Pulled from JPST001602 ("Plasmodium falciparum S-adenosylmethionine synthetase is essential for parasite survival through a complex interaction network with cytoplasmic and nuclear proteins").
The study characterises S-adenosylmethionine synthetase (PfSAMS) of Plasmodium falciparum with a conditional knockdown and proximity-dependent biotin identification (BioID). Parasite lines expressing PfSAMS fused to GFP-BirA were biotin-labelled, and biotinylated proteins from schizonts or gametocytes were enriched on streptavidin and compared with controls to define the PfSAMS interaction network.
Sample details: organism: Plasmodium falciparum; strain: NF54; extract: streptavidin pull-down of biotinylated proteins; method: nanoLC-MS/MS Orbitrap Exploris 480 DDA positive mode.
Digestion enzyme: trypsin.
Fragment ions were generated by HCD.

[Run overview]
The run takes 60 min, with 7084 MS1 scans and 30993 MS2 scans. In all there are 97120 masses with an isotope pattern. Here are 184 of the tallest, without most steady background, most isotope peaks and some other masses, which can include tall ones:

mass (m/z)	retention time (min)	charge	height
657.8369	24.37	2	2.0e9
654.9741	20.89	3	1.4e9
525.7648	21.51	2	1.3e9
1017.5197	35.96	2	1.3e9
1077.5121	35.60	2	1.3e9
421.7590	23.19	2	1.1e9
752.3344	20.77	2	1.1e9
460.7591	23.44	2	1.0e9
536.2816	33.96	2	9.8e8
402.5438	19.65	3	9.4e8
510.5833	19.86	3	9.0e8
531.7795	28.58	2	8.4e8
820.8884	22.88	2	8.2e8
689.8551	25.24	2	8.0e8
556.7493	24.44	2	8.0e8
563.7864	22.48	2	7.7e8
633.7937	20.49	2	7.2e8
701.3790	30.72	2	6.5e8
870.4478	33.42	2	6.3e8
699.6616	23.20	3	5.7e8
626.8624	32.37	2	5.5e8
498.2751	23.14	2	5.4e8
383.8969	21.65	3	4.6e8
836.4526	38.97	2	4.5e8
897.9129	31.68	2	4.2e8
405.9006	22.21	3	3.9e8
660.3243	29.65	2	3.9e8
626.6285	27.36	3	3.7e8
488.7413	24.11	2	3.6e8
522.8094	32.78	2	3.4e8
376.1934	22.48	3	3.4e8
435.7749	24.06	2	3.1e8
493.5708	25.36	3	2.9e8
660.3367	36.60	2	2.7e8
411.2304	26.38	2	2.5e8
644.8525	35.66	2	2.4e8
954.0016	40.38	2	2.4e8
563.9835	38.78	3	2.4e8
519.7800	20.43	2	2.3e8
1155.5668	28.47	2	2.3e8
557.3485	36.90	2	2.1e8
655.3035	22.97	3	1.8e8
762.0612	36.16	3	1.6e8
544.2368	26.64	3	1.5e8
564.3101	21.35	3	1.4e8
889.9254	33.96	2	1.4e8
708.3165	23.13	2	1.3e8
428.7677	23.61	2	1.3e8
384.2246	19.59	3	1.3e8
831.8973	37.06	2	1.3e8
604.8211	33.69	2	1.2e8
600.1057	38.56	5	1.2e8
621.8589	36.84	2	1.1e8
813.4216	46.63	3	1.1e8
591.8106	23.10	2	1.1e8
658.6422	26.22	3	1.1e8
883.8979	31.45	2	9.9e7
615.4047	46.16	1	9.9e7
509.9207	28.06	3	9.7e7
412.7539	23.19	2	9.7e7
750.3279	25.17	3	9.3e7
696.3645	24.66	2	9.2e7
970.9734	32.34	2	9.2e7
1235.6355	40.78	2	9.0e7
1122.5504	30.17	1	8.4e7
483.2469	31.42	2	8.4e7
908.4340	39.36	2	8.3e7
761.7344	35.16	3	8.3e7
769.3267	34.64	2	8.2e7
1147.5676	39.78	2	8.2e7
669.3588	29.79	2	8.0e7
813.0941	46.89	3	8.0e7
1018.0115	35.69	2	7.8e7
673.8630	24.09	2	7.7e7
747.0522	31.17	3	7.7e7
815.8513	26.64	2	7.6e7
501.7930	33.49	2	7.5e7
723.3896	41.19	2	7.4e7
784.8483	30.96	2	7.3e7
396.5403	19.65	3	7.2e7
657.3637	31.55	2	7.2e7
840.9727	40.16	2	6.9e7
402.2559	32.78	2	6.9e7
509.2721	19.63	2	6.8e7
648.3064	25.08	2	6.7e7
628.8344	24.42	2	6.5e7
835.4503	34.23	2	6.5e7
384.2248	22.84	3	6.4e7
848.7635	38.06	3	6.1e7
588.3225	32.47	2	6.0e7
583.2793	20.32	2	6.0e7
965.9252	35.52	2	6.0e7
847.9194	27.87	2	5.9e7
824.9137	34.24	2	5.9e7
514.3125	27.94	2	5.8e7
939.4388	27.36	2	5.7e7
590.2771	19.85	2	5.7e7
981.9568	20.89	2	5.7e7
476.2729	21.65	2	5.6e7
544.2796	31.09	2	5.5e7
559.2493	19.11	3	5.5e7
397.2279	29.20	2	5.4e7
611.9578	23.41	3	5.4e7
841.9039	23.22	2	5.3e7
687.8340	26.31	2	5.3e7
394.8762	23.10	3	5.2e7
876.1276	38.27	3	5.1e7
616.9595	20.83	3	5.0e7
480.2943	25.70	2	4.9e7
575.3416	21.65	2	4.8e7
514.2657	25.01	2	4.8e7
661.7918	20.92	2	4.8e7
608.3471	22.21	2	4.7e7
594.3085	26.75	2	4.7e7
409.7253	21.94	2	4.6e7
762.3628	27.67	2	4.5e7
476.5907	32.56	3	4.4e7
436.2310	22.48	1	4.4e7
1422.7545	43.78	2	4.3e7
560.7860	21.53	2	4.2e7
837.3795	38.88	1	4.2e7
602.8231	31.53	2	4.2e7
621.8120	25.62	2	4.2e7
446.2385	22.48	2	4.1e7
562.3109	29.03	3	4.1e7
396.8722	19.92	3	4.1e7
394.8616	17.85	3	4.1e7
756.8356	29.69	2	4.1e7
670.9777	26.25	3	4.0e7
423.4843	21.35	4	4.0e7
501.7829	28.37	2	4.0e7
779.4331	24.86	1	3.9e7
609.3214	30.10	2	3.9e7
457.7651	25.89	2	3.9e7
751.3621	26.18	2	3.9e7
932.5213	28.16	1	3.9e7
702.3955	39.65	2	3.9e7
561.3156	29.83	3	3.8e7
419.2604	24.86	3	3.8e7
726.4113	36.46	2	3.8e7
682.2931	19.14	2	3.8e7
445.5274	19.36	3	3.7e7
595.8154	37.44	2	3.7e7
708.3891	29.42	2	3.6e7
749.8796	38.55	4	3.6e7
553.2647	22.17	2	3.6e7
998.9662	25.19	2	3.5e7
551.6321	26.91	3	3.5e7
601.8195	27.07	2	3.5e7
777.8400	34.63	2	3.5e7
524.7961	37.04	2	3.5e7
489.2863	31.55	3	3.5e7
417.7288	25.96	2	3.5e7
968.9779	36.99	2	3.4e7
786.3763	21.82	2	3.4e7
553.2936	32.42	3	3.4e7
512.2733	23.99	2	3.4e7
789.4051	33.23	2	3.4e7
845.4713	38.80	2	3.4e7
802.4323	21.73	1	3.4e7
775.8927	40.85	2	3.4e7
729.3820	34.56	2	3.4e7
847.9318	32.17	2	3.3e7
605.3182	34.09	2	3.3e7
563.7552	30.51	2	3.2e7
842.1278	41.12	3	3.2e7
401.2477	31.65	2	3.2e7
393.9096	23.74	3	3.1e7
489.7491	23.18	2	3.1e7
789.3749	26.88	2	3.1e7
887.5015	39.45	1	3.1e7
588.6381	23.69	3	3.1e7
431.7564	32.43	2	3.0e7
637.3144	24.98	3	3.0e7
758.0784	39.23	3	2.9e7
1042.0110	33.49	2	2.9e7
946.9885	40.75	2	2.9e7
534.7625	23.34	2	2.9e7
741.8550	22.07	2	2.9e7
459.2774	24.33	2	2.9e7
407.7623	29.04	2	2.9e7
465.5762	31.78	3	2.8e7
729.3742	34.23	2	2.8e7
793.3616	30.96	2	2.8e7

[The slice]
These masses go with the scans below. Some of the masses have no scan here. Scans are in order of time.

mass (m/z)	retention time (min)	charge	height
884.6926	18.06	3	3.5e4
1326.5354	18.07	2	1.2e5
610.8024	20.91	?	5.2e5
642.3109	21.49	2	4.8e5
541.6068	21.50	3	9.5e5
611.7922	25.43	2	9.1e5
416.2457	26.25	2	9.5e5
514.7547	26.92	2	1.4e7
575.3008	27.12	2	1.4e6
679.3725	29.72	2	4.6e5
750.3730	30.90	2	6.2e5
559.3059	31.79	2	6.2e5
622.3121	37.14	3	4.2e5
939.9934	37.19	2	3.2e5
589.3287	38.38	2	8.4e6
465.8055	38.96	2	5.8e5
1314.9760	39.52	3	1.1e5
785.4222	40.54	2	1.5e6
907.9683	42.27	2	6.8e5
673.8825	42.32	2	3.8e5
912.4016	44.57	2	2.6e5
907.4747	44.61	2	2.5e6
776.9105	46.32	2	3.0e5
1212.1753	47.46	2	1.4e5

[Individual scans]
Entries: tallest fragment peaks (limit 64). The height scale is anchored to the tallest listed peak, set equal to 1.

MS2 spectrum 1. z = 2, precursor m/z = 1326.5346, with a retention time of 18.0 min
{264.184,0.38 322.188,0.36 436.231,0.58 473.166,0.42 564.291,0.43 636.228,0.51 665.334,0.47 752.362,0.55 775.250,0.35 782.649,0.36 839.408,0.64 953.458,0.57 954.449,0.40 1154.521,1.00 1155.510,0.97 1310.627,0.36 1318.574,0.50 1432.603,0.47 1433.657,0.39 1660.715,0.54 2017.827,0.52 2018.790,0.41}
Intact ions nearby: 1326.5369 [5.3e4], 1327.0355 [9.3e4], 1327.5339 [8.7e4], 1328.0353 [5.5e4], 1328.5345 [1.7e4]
Sequence: DDNQYNQNNDNYSNNSSTQNFR 99%
Assignments:
y2 322.188
y3 436.231
b4 473.166
y4 564.291
b5 636.228
y5 665.334
y6 752.362
y7 839.408
y8 953.458
y10 1154.521
y14 1660.715

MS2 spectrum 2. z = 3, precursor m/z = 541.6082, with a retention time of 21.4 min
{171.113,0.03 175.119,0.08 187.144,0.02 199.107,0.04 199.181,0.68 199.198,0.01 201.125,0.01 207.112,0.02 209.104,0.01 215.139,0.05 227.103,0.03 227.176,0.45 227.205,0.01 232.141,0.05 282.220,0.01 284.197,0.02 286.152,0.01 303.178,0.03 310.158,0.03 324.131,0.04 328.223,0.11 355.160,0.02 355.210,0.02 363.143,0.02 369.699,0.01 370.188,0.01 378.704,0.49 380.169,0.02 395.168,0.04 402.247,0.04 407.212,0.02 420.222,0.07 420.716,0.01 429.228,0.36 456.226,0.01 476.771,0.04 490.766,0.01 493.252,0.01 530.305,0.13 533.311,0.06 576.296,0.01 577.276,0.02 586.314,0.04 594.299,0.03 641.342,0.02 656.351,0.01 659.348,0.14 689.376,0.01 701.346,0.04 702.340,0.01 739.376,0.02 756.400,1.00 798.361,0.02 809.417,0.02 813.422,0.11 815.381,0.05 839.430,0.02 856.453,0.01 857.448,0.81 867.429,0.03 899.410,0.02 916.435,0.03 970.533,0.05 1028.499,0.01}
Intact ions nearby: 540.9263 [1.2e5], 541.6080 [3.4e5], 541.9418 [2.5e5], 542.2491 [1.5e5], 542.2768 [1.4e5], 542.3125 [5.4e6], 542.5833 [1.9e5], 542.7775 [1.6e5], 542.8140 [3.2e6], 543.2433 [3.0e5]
Sequence: QNHITITNDK[Biotin]GR 40%
Assignments:
y1 175.119
y2 232.141
b3-NH3 363.143
b3 380.169
b4 493.252
b5-NH3 577.276
y3 586.314
b5 594.299
b6-H2O 689.376
y4 701.346
y5-NH3 798.361
y5 815.381
y6-NH3 899.410
y6 916.435

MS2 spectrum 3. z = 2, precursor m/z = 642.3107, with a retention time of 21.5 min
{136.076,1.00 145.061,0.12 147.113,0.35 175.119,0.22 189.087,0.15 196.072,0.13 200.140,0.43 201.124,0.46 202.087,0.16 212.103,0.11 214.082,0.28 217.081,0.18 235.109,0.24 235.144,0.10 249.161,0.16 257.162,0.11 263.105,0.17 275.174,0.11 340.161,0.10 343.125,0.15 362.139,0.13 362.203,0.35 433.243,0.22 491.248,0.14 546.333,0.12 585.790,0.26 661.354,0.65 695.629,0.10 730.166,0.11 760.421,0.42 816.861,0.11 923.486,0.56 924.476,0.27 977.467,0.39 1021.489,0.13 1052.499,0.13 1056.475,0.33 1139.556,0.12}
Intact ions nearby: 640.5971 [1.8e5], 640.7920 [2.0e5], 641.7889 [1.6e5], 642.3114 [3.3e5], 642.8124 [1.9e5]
Sequence: GSSEYVDLASQK 99%
Assignments:
imm(Y) 136.076
b2 145.061
y1 147.113
internal-SE-CO 189.087
b3-H2O 214.082
internal-SE 217.081
y2-H2O 257.162
y2 275.174
b4-H2O 343.125
y3 362.203
y4 433.243
internal-YVDL 491.248
y5 546.333
y6 661.354
y7 760.421
y8 923.486
y10 1139.556

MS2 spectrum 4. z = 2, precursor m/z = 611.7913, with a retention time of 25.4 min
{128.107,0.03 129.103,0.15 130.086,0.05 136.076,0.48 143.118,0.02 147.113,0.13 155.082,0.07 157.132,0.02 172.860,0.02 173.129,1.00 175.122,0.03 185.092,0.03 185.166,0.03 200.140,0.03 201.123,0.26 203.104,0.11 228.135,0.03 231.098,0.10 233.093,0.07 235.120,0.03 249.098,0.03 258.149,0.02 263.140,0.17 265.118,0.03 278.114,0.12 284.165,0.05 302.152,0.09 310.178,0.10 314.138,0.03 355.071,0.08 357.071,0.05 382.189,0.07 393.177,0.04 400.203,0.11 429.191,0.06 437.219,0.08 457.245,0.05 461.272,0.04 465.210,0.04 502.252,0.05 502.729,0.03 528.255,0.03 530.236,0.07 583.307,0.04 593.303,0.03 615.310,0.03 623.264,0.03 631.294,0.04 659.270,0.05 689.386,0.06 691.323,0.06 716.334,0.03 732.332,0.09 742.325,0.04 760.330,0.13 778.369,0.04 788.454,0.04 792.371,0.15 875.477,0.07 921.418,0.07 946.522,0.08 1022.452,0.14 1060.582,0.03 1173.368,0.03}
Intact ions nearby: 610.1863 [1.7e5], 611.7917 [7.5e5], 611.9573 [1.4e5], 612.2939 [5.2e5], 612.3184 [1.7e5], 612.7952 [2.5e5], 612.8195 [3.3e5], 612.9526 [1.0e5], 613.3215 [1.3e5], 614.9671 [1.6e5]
Sequence: SITETYQHPF 99%
Assignments:
imm(Y) 136.076
a2 173.129
b2 201.123
internal-TE-CO 203.104
internal-TE 231.098
internal-HP 235.120
y2 263.140
internal-TY 265.118
b3-H2O 284.165
y3-H2O 382.189
internal-TYQ 393.177
y3 400.203
internal-YQH 429.191
y8-H2O 2+ 502.729
y4 528.255
internal-TYQH 530.236
y5 691.323
y6 792.371
y7 921.418
y8 1022.452

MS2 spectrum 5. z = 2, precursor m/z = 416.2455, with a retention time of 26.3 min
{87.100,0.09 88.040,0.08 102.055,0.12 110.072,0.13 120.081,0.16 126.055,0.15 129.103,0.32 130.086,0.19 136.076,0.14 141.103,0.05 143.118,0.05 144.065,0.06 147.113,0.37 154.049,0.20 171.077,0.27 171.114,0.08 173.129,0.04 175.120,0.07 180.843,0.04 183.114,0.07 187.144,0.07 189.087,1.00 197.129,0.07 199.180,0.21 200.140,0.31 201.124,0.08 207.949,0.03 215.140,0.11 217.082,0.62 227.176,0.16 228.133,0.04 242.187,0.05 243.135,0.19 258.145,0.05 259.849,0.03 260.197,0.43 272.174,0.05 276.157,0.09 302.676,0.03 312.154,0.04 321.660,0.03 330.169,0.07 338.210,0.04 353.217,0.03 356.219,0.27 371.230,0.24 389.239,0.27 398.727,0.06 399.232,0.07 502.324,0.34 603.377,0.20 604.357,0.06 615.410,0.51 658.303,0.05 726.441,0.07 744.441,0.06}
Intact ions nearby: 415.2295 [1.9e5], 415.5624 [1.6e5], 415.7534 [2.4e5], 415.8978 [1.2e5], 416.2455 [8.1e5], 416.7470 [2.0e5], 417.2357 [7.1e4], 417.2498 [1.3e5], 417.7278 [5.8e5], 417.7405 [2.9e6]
Sequence: SELIELK 98%
Assignments:
imm(E) 102.055
y1-H2O 129.103
y1-NH3 130.086
y1 147.113
a2 189.087
internal-LI-CO 199.180
internal-EL-CO 215.140
b2 217.082
internal-LI 227.176
y2-H2O 242.187
internal-EL 243.135
y2 260.197
b3-H2O 312.154
b3 330.169
internal-ELI-H2O 338.210
internal-ELI 356.219
y3-H2O 371.230
y3 389.239
y4 502.324
y5 615.410
y6-H2O 726.441

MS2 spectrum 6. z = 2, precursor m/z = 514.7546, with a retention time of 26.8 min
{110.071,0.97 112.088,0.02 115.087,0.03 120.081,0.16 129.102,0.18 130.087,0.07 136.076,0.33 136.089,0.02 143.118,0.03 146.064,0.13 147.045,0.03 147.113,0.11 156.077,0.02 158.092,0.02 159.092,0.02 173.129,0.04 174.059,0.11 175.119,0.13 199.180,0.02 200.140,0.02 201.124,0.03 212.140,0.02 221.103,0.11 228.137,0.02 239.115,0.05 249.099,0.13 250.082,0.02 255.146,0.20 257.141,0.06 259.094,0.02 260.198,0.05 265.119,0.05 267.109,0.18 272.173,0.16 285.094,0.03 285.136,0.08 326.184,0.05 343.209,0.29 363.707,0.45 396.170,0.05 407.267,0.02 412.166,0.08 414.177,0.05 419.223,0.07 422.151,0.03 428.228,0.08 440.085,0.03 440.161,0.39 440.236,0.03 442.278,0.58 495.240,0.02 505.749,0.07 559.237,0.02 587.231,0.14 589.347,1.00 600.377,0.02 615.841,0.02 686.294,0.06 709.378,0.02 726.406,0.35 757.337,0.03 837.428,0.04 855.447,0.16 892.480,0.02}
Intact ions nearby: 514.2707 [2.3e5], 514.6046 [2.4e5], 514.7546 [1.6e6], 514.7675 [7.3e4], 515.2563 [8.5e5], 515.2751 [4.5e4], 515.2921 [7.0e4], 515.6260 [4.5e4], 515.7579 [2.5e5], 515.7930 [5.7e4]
Sequence: [Acetyl]-MEHFVAPR 99%
Assignments:
imm(H) 110.071
imm(R-NH3) 112.088
imm(F) 120.081
a1 146.064
y1-NH3 158.092
b1 174.059
y1 175.119
internal-EH-CO 239.115
internal-EH-H2O 249.099
y2-NH3 255.146
internal-HF-CO 257.141
internal-EH 267.109
y2 272.173
b2-H2O 285.094
internal-HF 285.136
y3-NH3 326.184
y3 343.209
y6 2+ 363.707
internal-EHF-H2O 396.170
a3 412.166
internal-EHF 414.177
y7-H2O 2+ 419.223
b3-H2O 422.151
y7 2+ 428.228
b3 440.161
y4 442.278
prec-H2O 2+ 505.749
a4 559.237
b4 587.231
y5 589.347
b5 686.294
y6-NH3 709.378
y6 726.406
b6 757.337
y7 855.447

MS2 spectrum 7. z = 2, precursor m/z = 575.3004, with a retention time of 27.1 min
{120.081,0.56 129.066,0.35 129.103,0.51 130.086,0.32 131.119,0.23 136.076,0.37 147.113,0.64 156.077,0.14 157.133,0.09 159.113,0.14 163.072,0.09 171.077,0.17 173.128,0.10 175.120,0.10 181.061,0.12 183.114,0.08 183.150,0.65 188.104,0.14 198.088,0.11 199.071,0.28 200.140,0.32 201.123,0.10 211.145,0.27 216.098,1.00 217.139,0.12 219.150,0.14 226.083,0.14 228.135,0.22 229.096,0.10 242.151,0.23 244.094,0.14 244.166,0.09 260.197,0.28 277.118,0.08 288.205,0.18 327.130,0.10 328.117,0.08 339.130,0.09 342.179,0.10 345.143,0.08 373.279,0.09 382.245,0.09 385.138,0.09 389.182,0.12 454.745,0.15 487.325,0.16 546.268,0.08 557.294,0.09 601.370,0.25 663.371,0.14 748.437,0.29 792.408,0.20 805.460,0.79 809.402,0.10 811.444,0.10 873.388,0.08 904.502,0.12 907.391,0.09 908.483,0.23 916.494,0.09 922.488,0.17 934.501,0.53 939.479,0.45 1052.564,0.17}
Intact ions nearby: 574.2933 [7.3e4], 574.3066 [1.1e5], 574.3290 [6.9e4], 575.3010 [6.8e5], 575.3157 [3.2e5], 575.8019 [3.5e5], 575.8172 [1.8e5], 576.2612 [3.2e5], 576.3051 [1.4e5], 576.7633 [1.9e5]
Sequence: TNEGFNNILK 99%
Assignments:
imm(F) 120.081
y1-H2O 129.103
y1-NH3 130.086
y1 147.113
a2 188.104
b2-H2O 198.088
b2-NH3 199.071
internal-NI-CO 200.140
b2 216.098
internal-NE-H2O 226.083
internal-NI 228.135
internal-NN 229.096
internal-NE 244.094
y2 260.197
b3-H2O 327.130
b3-NH3 328.117
internal-NNI 342.179
b3 345.143
y3 373.279
b4-NH3 385.138
y4 487.325
y5 601.370
y6 748.437
y7 805.460
y8-H2O 916.494
y8 934.501

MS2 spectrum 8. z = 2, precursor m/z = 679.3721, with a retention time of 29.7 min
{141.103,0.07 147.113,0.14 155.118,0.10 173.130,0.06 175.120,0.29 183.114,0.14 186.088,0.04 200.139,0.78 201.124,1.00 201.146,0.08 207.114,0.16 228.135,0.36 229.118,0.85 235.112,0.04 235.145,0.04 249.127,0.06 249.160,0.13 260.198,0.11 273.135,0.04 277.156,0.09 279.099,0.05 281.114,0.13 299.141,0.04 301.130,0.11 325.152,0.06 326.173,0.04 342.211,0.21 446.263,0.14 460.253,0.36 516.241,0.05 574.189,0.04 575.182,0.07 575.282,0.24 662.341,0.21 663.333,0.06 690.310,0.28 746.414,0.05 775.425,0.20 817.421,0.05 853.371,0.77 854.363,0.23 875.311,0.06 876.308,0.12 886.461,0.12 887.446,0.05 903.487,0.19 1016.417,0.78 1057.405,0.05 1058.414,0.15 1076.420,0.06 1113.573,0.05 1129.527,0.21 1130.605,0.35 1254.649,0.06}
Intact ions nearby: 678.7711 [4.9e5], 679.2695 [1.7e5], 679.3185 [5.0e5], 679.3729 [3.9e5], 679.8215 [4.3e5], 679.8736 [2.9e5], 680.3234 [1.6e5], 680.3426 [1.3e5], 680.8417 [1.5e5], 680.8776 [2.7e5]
Sequence: NINLQITDGEIK 99%
Assignments:
y1 147.113
a2 200.139
b2 228.135
y2 260.198
b3-NH3 325.152
y4 446.263
y6 662.341
y7 775.425
y8-NH3 886.461
y8 903.487
y10-NH3 1113.573
y10 1130.605

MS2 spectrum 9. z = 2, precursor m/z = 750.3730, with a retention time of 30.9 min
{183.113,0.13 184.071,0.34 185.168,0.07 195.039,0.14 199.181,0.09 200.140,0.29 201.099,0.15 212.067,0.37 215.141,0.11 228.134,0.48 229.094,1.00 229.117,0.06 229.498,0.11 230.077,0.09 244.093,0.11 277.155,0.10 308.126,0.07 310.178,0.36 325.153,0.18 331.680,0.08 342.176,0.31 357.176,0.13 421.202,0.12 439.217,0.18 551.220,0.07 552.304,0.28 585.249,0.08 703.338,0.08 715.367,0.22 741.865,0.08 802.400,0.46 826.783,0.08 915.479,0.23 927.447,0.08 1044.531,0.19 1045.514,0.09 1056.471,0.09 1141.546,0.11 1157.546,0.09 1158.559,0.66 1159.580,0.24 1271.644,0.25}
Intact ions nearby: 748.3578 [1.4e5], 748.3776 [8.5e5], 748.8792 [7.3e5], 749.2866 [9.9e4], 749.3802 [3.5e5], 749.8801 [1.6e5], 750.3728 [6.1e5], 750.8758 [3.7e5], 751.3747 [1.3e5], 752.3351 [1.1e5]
Sequence: NNLNELSYLEYK 99%
Assignments:
internal-NL-CO 200.140
a2 201.099
b2-NH3 212.067
internal-NL 228.134
b2 229.094
internal-NE 244.093
internal-YL 277.155
y2 310.178
b3-NH3 325.153
b3 342.176
internal-LNE 357.176
y3-H2O 421.202
y3 439.217
y4 552.304
y5 715.367
prec-NH3 2+ 741.865
y6 802.400
y7 915.479
y8 1044.531
y9-NH3 1141.546
y9 1158.559
y10 1271.644

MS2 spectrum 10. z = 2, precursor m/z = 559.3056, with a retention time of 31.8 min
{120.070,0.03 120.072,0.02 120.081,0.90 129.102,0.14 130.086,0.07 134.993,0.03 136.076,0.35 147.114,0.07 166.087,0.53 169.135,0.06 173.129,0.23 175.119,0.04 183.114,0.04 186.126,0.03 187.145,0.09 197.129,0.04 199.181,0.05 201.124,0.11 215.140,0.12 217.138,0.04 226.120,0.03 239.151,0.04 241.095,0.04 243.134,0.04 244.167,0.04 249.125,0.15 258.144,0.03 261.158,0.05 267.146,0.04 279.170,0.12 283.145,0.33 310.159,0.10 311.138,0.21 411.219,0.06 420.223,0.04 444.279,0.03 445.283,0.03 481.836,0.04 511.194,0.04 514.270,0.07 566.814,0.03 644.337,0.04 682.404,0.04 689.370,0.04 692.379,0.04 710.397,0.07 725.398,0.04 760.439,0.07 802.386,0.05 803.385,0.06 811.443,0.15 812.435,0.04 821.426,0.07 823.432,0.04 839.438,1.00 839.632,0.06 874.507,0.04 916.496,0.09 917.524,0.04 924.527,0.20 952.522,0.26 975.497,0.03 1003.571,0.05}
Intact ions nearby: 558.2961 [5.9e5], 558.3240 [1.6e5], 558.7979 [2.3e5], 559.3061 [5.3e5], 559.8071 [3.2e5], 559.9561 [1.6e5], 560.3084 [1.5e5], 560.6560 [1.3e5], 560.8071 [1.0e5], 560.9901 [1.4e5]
Sequence: GGSGVRPVELF 99%
Assignments:
imm(F) 120.081
y1 166.087
internal-PV-CO 169.135
internal-PV 197.129
internal-EL-CO 215.140
b4-H2O 241.095
internal-EL 243.134
b6-NH3 2+ 249.125
y2-H2O 261.158
y2 279.170
b9-H2O 2+ 411.219
b9 2+ 420.223
b6 514.270
a8 682.404
b8-H2O 692.379
b8 710.397
y6 760.439
a9 811.443
b9-H2O 821.426
b9 839.438
a10 924.527
b10 952.522

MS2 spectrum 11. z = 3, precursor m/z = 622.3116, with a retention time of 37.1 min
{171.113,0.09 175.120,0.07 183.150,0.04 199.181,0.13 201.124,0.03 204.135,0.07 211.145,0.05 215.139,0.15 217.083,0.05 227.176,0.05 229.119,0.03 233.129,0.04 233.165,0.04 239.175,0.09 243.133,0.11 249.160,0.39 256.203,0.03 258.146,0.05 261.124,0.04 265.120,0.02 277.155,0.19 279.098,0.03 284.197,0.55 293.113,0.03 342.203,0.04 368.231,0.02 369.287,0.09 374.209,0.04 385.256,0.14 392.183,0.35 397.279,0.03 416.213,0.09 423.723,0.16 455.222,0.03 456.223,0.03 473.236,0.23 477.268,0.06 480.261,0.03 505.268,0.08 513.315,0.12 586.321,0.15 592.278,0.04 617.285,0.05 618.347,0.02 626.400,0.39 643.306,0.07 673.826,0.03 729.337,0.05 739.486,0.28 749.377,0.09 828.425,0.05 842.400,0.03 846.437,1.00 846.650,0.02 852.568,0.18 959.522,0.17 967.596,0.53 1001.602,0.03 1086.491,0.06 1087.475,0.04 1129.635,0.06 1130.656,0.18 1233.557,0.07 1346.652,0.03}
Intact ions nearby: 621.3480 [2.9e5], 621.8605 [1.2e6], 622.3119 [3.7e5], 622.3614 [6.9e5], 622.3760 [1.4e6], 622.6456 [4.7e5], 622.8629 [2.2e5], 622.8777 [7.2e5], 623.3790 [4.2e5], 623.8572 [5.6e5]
Sequence: IEYIIFDEIHC[Carbamidomethyl]IGDK 90%
Assignments:
a2 215.139
b2 243.133
y5 592.278
y10 2+ 617.285
y11 2+ 673.826
y6 729.337
y9 1086.491
y10 1233.557
y11 1346.652
Further peaks fit a co-eluting peptide: IYDLILQPIR/2 at m/z 622.38, with y1 175.120, b2 277.155, y3 385.256, b3 392.183, b4 505.268, y4 513.315, b5 618.347, y5 626.400, y6 739.486, y7 852.568, y8 967.596, y9 1130.656

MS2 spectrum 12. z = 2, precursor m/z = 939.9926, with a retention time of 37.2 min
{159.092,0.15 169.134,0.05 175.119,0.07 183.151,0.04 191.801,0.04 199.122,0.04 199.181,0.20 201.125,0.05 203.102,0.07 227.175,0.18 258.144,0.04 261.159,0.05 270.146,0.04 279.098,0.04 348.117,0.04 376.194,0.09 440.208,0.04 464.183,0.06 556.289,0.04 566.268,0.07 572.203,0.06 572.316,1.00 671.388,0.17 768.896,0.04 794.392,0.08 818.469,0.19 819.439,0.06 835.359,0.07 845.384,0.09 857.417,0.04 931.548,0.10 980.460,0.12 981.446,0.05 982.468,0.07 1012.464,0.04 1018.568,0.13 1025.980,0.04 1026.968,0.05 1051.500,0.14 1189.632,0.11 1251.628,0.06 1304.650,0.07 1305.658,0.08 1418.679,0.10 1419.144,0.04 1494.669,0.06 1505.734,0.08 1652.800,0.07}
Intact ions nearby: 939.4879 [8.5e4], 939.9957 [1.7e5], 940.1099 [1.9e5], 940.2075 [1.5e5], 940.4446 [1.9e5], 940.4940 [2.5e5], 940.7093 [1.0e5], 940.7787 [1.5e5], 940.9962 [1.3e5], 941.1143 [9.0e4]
Sequence: ILFSNDGNSLFVPVSNR 99%
Assignments:
y1 175.119
a2 199.181
internal-SL 201.125
b2 227.175
internal-LF 261.159
y3 376.194
y5 572.316
y6 671.388
y9 1018.568
y11 1189.632
y12 1304.650
y12 iso1 1305.658
y14 1505.734
y15 1652.800

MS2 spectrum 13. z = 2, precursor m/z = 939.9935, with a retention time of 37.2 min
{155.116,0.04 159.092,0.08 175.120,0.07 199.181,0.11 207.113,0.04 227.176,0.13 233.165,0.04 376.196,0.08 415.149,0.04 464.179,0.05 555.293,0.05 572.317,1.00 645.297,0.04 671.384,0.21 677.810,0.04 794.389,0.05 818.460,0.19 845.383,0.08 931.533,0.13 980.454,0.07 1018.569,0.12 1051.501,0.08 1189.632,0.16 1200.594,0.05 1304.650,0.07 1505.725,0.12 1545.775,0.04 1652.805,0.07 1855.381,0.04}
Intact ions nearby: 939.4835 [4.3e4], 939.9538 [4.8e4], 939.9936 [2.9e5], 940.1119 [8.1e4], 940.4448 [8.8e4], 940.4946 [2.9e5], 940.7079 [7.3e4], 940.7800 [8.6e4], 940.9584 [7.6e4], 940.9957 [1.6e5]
Same precursor as scan 12 and at about the same time. The peaks in common include scan 12's y3, y5, y6, y9, y11, y12, y14 and y15.
Sequence: ILFSNDGNSLFVPVSNR 99%
Assignments:
y1 175.120
a2 199.181
b2 227.176
y3 376.196
internal-FSND 464.179
y5-NH3 555.293
y5 572.317
y6 671.384
y7 818.460
y8 931.533
y9 1018.569
y11 1189.632
y12 1304.650
y14 1505.725
y15 1652.805

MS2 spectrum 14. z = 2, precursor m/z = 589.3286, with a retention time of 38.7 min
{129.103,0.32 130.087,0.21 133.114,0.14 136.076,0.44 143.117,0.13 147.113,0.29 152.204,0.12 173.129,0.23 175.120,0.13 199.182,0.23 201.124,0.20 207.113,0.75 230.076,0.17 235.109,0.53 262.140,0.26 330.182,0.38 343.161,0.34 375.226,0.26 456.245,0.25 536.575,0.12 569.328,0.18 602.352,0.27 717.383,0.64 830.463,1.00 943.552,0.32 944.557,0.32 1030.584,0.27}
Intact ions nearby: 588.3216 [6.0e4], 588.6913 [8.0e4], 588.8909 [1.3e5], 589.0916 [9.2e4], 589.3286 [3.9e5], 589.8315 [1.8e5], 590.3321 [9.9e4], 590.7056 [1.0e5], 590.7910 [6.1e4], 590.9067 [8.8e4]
Sequence: FSILDNIIDK 99%
Assignments:
y1-H2O 129.103
y1-NH3 130.087
y1 147.113
internal-SI-CO 173.129
internal-SI 201.124
a2 207.113
internal-DN 230.076
b2 235.109
y2 262.140
b3-H2O 330.182
internal-LDN 343.161
y3 375.226
internal-ILDN 456.245
y5 602.352
y6 717.383
y7 830.463
y8 943.552
y8 iso1 944.557
y9 1030.584

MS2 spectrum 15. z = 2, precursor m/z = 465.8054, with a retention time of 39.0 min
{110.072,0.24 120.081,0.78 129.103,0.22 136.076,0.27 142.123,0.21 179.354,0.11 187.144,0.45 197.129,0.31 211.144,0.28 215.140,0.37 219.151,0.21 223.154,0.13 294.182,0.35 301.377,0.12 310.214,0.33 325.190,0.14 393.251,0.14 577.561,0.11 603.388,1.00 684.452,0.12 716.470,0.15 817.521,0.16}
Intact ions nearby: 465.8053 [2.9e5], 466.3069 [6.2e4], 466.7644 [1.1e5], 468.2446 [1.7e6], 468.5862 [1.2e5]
Sequence: LTIPLVFK 99%
Assignments:
imm(F) 120.081
y1-H2O 129.103
a2 187.144
b2-H2O 197.129
internal-IP 211.144
b2 215.140
y2 294.182
b3-H2O 310.214
y3 393.251
y5 603.388
y6 716.470
y7 817.521

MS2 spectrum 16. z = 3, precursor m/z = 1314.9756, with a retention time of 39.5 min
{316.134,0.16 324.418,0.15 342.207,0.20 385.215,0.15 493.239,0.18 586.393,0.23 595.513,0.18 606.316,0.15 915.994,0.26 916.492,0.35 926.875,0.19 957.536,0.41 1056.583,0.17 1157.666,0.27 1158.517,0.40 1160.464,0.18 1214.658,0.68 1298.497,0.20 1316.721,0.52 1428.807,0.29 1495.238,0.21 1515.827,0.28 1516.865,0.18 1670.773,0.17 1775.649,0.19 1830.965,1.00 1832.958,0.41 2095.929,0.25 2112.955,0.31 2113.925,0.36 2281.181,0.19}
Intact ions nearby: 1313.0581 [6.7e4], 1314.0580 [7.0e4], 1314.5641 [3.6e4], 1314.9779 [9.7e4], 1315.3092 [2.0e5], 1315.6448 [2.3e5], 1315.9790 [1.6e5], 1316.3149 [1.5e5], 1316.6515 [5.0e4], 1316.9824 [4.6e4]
Sequence: ILDTYFSDPNEMNKDESIPSMSITGTVQQDGLGLVK 90%
Assignments:
internal-PSM 316.134
b3 342.207
y6 586.393
b5 606.316
y18 2+ 915.994
y18 2+ iso1 916.492
y9 957.536
y11 1157.666
y12 1214.658
y14 1428.807
y15 1515.827
b30-NH3 2+ 1670.773
y18 1830.965
b18-NH3 2095.929
b18 2112.955

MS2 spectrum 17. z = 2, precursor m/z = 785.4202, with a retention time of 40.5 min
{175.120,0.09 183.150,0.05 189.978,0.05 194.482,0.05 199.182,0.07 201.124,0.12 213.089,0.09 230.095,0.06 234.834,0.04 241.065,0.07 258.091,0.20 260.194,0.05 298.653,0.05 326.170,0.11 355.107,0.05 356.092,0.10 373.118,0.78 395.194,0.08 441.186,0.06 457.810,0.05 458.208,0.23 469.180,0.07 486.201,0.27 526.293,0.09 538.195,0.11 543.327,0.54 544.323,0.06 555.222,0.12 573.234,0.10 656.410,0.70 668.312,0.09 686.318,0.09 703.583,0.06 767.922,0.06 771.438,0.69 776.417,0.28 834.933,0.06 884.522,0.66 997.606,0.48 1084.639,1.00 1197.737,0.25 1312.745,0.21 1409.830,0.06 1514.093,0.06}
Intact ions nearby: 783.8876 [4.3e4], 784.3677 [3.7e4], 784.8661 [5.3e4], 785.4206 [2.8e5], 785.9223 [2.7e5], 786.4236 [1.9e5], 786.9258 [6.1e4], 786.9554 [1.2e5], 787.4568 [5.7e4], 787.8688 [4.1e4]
Sequence: C[Carbamidomethyl]PDLSLIDLPGITR 99%
Assignments:
y1 175.120
internal-LS 201.124
internal-PD 213.089
a2 230.095
b2 258.091
internal-PDL 326.170
b3-H2O 355.107
b3 373.118
a4 458.208
b4 486.201
y5 543.327
b5-H2O 555.222
b5 573.234
y6 656.410
b6-H2O 668.312
b6 686.318
y7 771.438
prec-H2O 2+ 776.417
y8 884.522
y9 997.606
y10 1084.639
y12 1312.745

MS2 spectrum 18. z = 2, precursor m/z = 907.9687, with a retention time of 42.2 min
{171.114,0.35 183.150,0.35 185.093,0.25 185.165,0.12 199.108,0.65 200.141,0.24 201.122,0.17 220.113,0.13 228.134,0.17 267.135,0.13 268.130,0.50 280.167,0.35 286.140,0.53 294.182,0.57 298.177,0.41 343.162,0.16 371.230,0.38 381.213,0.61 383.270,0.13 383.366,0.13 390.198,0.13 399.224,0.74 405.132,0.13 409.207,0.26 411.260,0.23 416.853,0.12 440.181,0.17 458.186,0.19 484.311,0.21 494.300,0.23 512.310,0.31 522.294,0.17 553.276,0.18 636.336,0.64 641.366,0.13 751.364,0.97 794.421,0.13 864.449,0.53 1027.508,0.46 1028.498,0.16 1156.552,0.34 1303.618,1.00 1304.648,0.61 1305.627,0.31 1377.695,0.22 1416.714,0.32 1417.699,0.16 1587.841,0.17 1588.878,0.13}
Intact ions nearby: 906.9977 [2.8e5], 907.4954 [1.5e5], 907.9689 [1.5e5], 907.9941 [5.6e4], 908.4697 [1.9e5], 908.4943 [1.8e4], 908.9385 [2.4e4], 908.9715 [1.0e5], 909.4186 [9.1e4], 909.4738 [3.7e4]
Sequence: TPSLIFEYIN[Deamidated]NIDFK 95%
Assignments:
a2 171.114
internal-PS 185.093
b2 199.108
internal-NI-CO 200.141
internal-SL 201.122
internal-NI 228.134
b3-H2O 268.130
internal-PSL-H2O 280.167
b3 286.140
y2 294.182
internal-PSL 298.177
internal-IN[Deamidated]N 343.162
a4 371.230
b4-H2O 381.213
b4 399.224
y3 409.207
internal-PSLI 411.260
internal-FEY 440.181
internal-N[Deamidated]NID 458.186
a5 484.311
b5-H2O 494.300
b5 512.310
y4 522.294
y5 636.336
b6-H2O 641.366
y6 751.364
y7 864.449
y8 1027.508
y9 1156.552
y10 1303.618
y11 1416.714

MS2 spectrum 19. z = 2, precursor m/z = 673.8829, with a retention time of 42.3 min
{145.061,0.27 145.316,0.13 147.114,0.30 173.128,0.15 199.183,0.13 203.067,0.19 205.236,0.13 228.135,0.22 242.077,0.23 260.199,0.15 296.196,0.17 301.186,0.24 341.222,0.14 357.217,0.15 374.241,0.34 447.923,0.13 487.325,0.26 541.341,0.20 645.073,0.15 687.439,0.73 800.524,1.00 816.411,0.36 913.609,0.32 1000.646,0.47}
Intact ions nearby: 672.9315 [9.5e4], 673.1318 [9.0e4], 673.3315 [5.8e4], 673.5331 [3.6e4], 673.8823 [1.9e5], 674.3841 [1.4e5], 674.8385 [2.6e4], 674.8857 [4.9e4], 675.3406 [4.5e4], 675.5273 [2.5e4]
Sequence: GSDSSILSLLNLK 99%
Assignments:
b2 145.061
y1 147.114
internal-SD 203.067
internal-LN 228.135
b3-H2O 242.077
y2 260.199
internal-LLN 341.222
y3-NH3 357.217
y3 374.241
y4 487.325
y6 687.439
y7 800.524
y8 913.609
y9 1000.646

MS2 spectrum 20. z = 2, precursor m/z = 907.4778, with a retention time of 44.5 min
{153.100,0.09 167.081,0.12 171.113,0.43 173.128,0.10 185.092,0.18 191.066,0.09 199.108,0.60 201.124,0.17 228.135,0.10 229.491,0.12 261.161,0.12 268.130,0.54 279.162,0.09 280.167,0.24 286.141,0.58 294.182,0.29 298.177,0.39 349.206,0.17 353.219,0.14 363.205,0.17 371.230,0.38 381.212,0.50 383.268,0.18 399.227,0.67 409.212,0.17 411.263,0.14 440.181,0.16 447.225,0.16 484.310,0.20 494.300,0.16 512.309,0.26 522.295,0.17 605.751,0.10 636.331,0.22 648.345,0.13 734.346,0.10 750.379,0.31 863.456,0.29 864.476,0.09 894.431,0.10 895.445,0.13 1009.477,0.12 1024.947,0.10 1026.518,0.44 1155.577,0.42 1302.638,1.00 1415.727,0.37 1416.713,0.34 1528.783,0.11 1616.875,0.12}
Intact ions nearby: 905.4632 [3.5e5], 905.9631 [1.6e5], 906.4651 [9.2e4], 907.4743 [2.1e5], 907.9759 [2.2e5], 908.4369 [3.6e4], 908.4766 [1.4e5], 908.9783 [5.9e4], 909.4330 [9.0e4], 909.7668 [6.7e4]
Relative to scan 18, the neutral mass is about 0.98 Da lighter. Recurring here: scan 18's b2, b3, b4, b5, y2, y3, y4 and y5. Shifted by that mass: scan 18's y6 to 750.379, y7 to 863.456, y8 to 1026.518, y9 to 1155.577, y10 to 1302.638.
Sequence: TPSLIFEYINNIDFK 99%
Assignments:
internal-PS-H2O 167.081
a2 171.113
internal-SL-CO 173.128
internal-PS 185.092
b2 199.108
internal-SL 201.124
internal-IN 228.135
internal-IF 261.161
b3-H2O 268.130
internal-PSL-H2O 280.167
b3 286.141
y2 294.182
internal-PSL 298.177
a4 371.230
b4-H2O 381.212
b4 399.227
y3 409.212
internal-PSLI 411.263
internal-FEY 440.181
b5-H2O 494.300
b5 512.309
y4 522.295
y5 636.331
y6 750.379
y7 863.456
y8 1026.518
y9 1155.577
y10 1302.638
y11 1415.727
y12 1528.783

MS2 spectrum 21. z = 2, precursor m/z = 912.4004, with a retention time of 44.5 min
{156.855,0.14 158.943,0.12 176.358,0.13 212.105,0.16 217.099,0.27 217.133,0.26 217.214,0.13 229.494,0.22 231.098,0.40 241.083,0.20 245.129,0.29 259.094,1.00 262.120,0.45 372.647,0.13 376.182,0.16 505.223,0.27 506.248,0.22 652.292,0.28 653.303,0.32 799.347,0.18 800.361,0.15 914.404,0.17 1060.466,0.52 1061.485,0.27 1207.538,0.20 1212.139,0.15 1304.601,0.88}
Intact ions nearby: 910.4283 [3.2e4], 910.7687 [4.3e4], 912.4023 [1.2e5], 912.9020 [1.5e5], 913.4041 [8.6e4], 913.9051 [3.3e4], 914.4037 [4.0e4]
Sequence: EEFNPFFNFFENDK 99%
Assignments:
internal-PF-CO 217.133
a2 231.098
b2-H2O 241.083
internal-PF 245.129
b2 259.094
internal-FN 262.120
y3 376.182
y4 505.223
y5 652.292
internal-PFFNF 653.303
y6 799.347
y8 1060.466
y9 1207.538
y10 1304.601

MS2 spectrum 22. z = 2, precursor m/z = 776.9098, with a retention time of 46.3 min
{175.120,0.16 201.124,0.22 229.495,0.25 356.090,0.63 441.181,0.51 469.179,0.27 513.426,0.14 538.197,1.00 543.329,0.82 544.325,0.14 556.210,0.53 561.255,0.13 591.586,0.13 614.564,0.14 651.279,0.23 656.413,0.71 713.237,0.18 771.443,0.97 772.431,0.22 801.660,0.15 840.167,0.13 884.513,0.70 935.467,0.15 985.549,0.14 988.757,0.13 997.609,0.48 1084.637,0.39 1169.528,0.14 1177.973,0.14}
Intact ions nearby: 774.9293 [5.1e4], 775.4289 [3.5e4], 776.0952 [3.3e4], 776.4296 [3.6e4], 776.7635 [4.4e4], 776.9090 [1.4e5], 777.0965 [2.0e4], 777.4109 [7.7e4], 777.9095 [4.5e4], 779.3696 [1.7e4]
Compared with scan 17, this peptide measures about 17.02 Da lighter. Shared peaks include that scan's y1, y5, y6, y7, y8, y9 and y10. Moved by the same mass: scan 17's b3 to 356.090, b4 to 469.179, b5 to 556.210.
Sequence: C[Pyro-carbamidomethyl]PDLSLIDLPGITR 70%
Assignments:
y1 175.120
internal-LS 201.124
b3 356.090
a4 441.181
b4 469.179
b5-H2O 538.197
y5 543.329
b5 556.210
b6-H2O 651.279
y6 656.413
y7 771.443
y8 884.513
y9 997.609
y10 1084.637

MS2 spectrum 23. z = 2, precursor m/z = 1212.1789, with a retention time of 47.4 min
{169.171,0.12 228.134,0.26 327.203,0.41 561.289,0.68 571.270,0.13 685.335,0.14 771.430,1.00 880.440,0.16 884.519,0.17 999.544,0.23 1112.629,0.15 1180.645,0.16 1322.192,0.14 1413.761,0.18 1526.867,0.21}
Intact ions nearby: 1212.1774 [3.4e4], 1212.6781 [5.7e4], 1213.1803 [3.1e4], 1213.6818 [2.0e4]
Sequence: NLVIDENVILSTLDIPLPSETK 90%
Assignments:
b2 228.134
b3 327.203
y5 561.289
y7 771.430
b8-NH3 880.440
y8 884.519
y9 999.544
y10 1112.629
y13 1413.761
y14 1526.867

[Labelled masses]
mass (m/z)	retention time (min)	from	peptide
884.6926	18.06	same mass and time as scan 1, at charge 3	DDNQYNQNNDNYSNNSSTQNFR
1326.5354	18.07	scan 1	DDNQYNQNNDNYSNNSSTQNFR
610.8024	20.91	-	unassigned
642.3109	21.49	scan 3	GSSEYVDLASQK
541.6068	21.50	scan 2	QNHITITNDK[Biotin]GR (only a guess)
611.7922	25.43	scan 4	SITETYQHPF
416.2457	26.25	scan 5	SELIELK
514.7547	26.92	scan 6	[Acetyl]-MEHFVAPR
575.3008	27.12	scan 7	TNEGFNNILK
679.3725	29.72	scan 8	NINLQITDGEIK
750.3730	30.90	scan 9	NNLNELSYLEYK
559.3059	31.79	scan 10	GGSGVRPVELF
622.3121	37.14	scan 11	IEYIIFDEIHC[Carbamidomethyl]IGDK
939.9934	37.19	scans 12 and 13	ILFSNDGNSLFVPVSNR
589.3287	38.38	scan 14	FSILDNIIDK
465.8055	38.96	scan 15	LTIPLVFK
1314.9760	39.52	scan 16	ILDTYFSDPNEMNKDESIPSMSITGTVQQDGLGLVK
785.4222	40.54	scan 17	C[Carbamidomethyl]PDLSLIDLPGITR
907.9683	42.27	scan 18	TPSLIFEYIN[Deamidated]NIDFK
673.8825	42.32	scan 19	GSDSSILSLLNLK
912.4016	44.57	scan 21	EEFNPFFNFFENDK
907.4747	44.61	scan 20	TPSLIFEYINNIDFK
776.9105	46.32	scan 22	C[Pyro-carbamidomethyl]PDLSLIDLPGITR (uncertain)
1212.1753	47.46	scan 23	NLVIDENVILSTLDIPLPSETK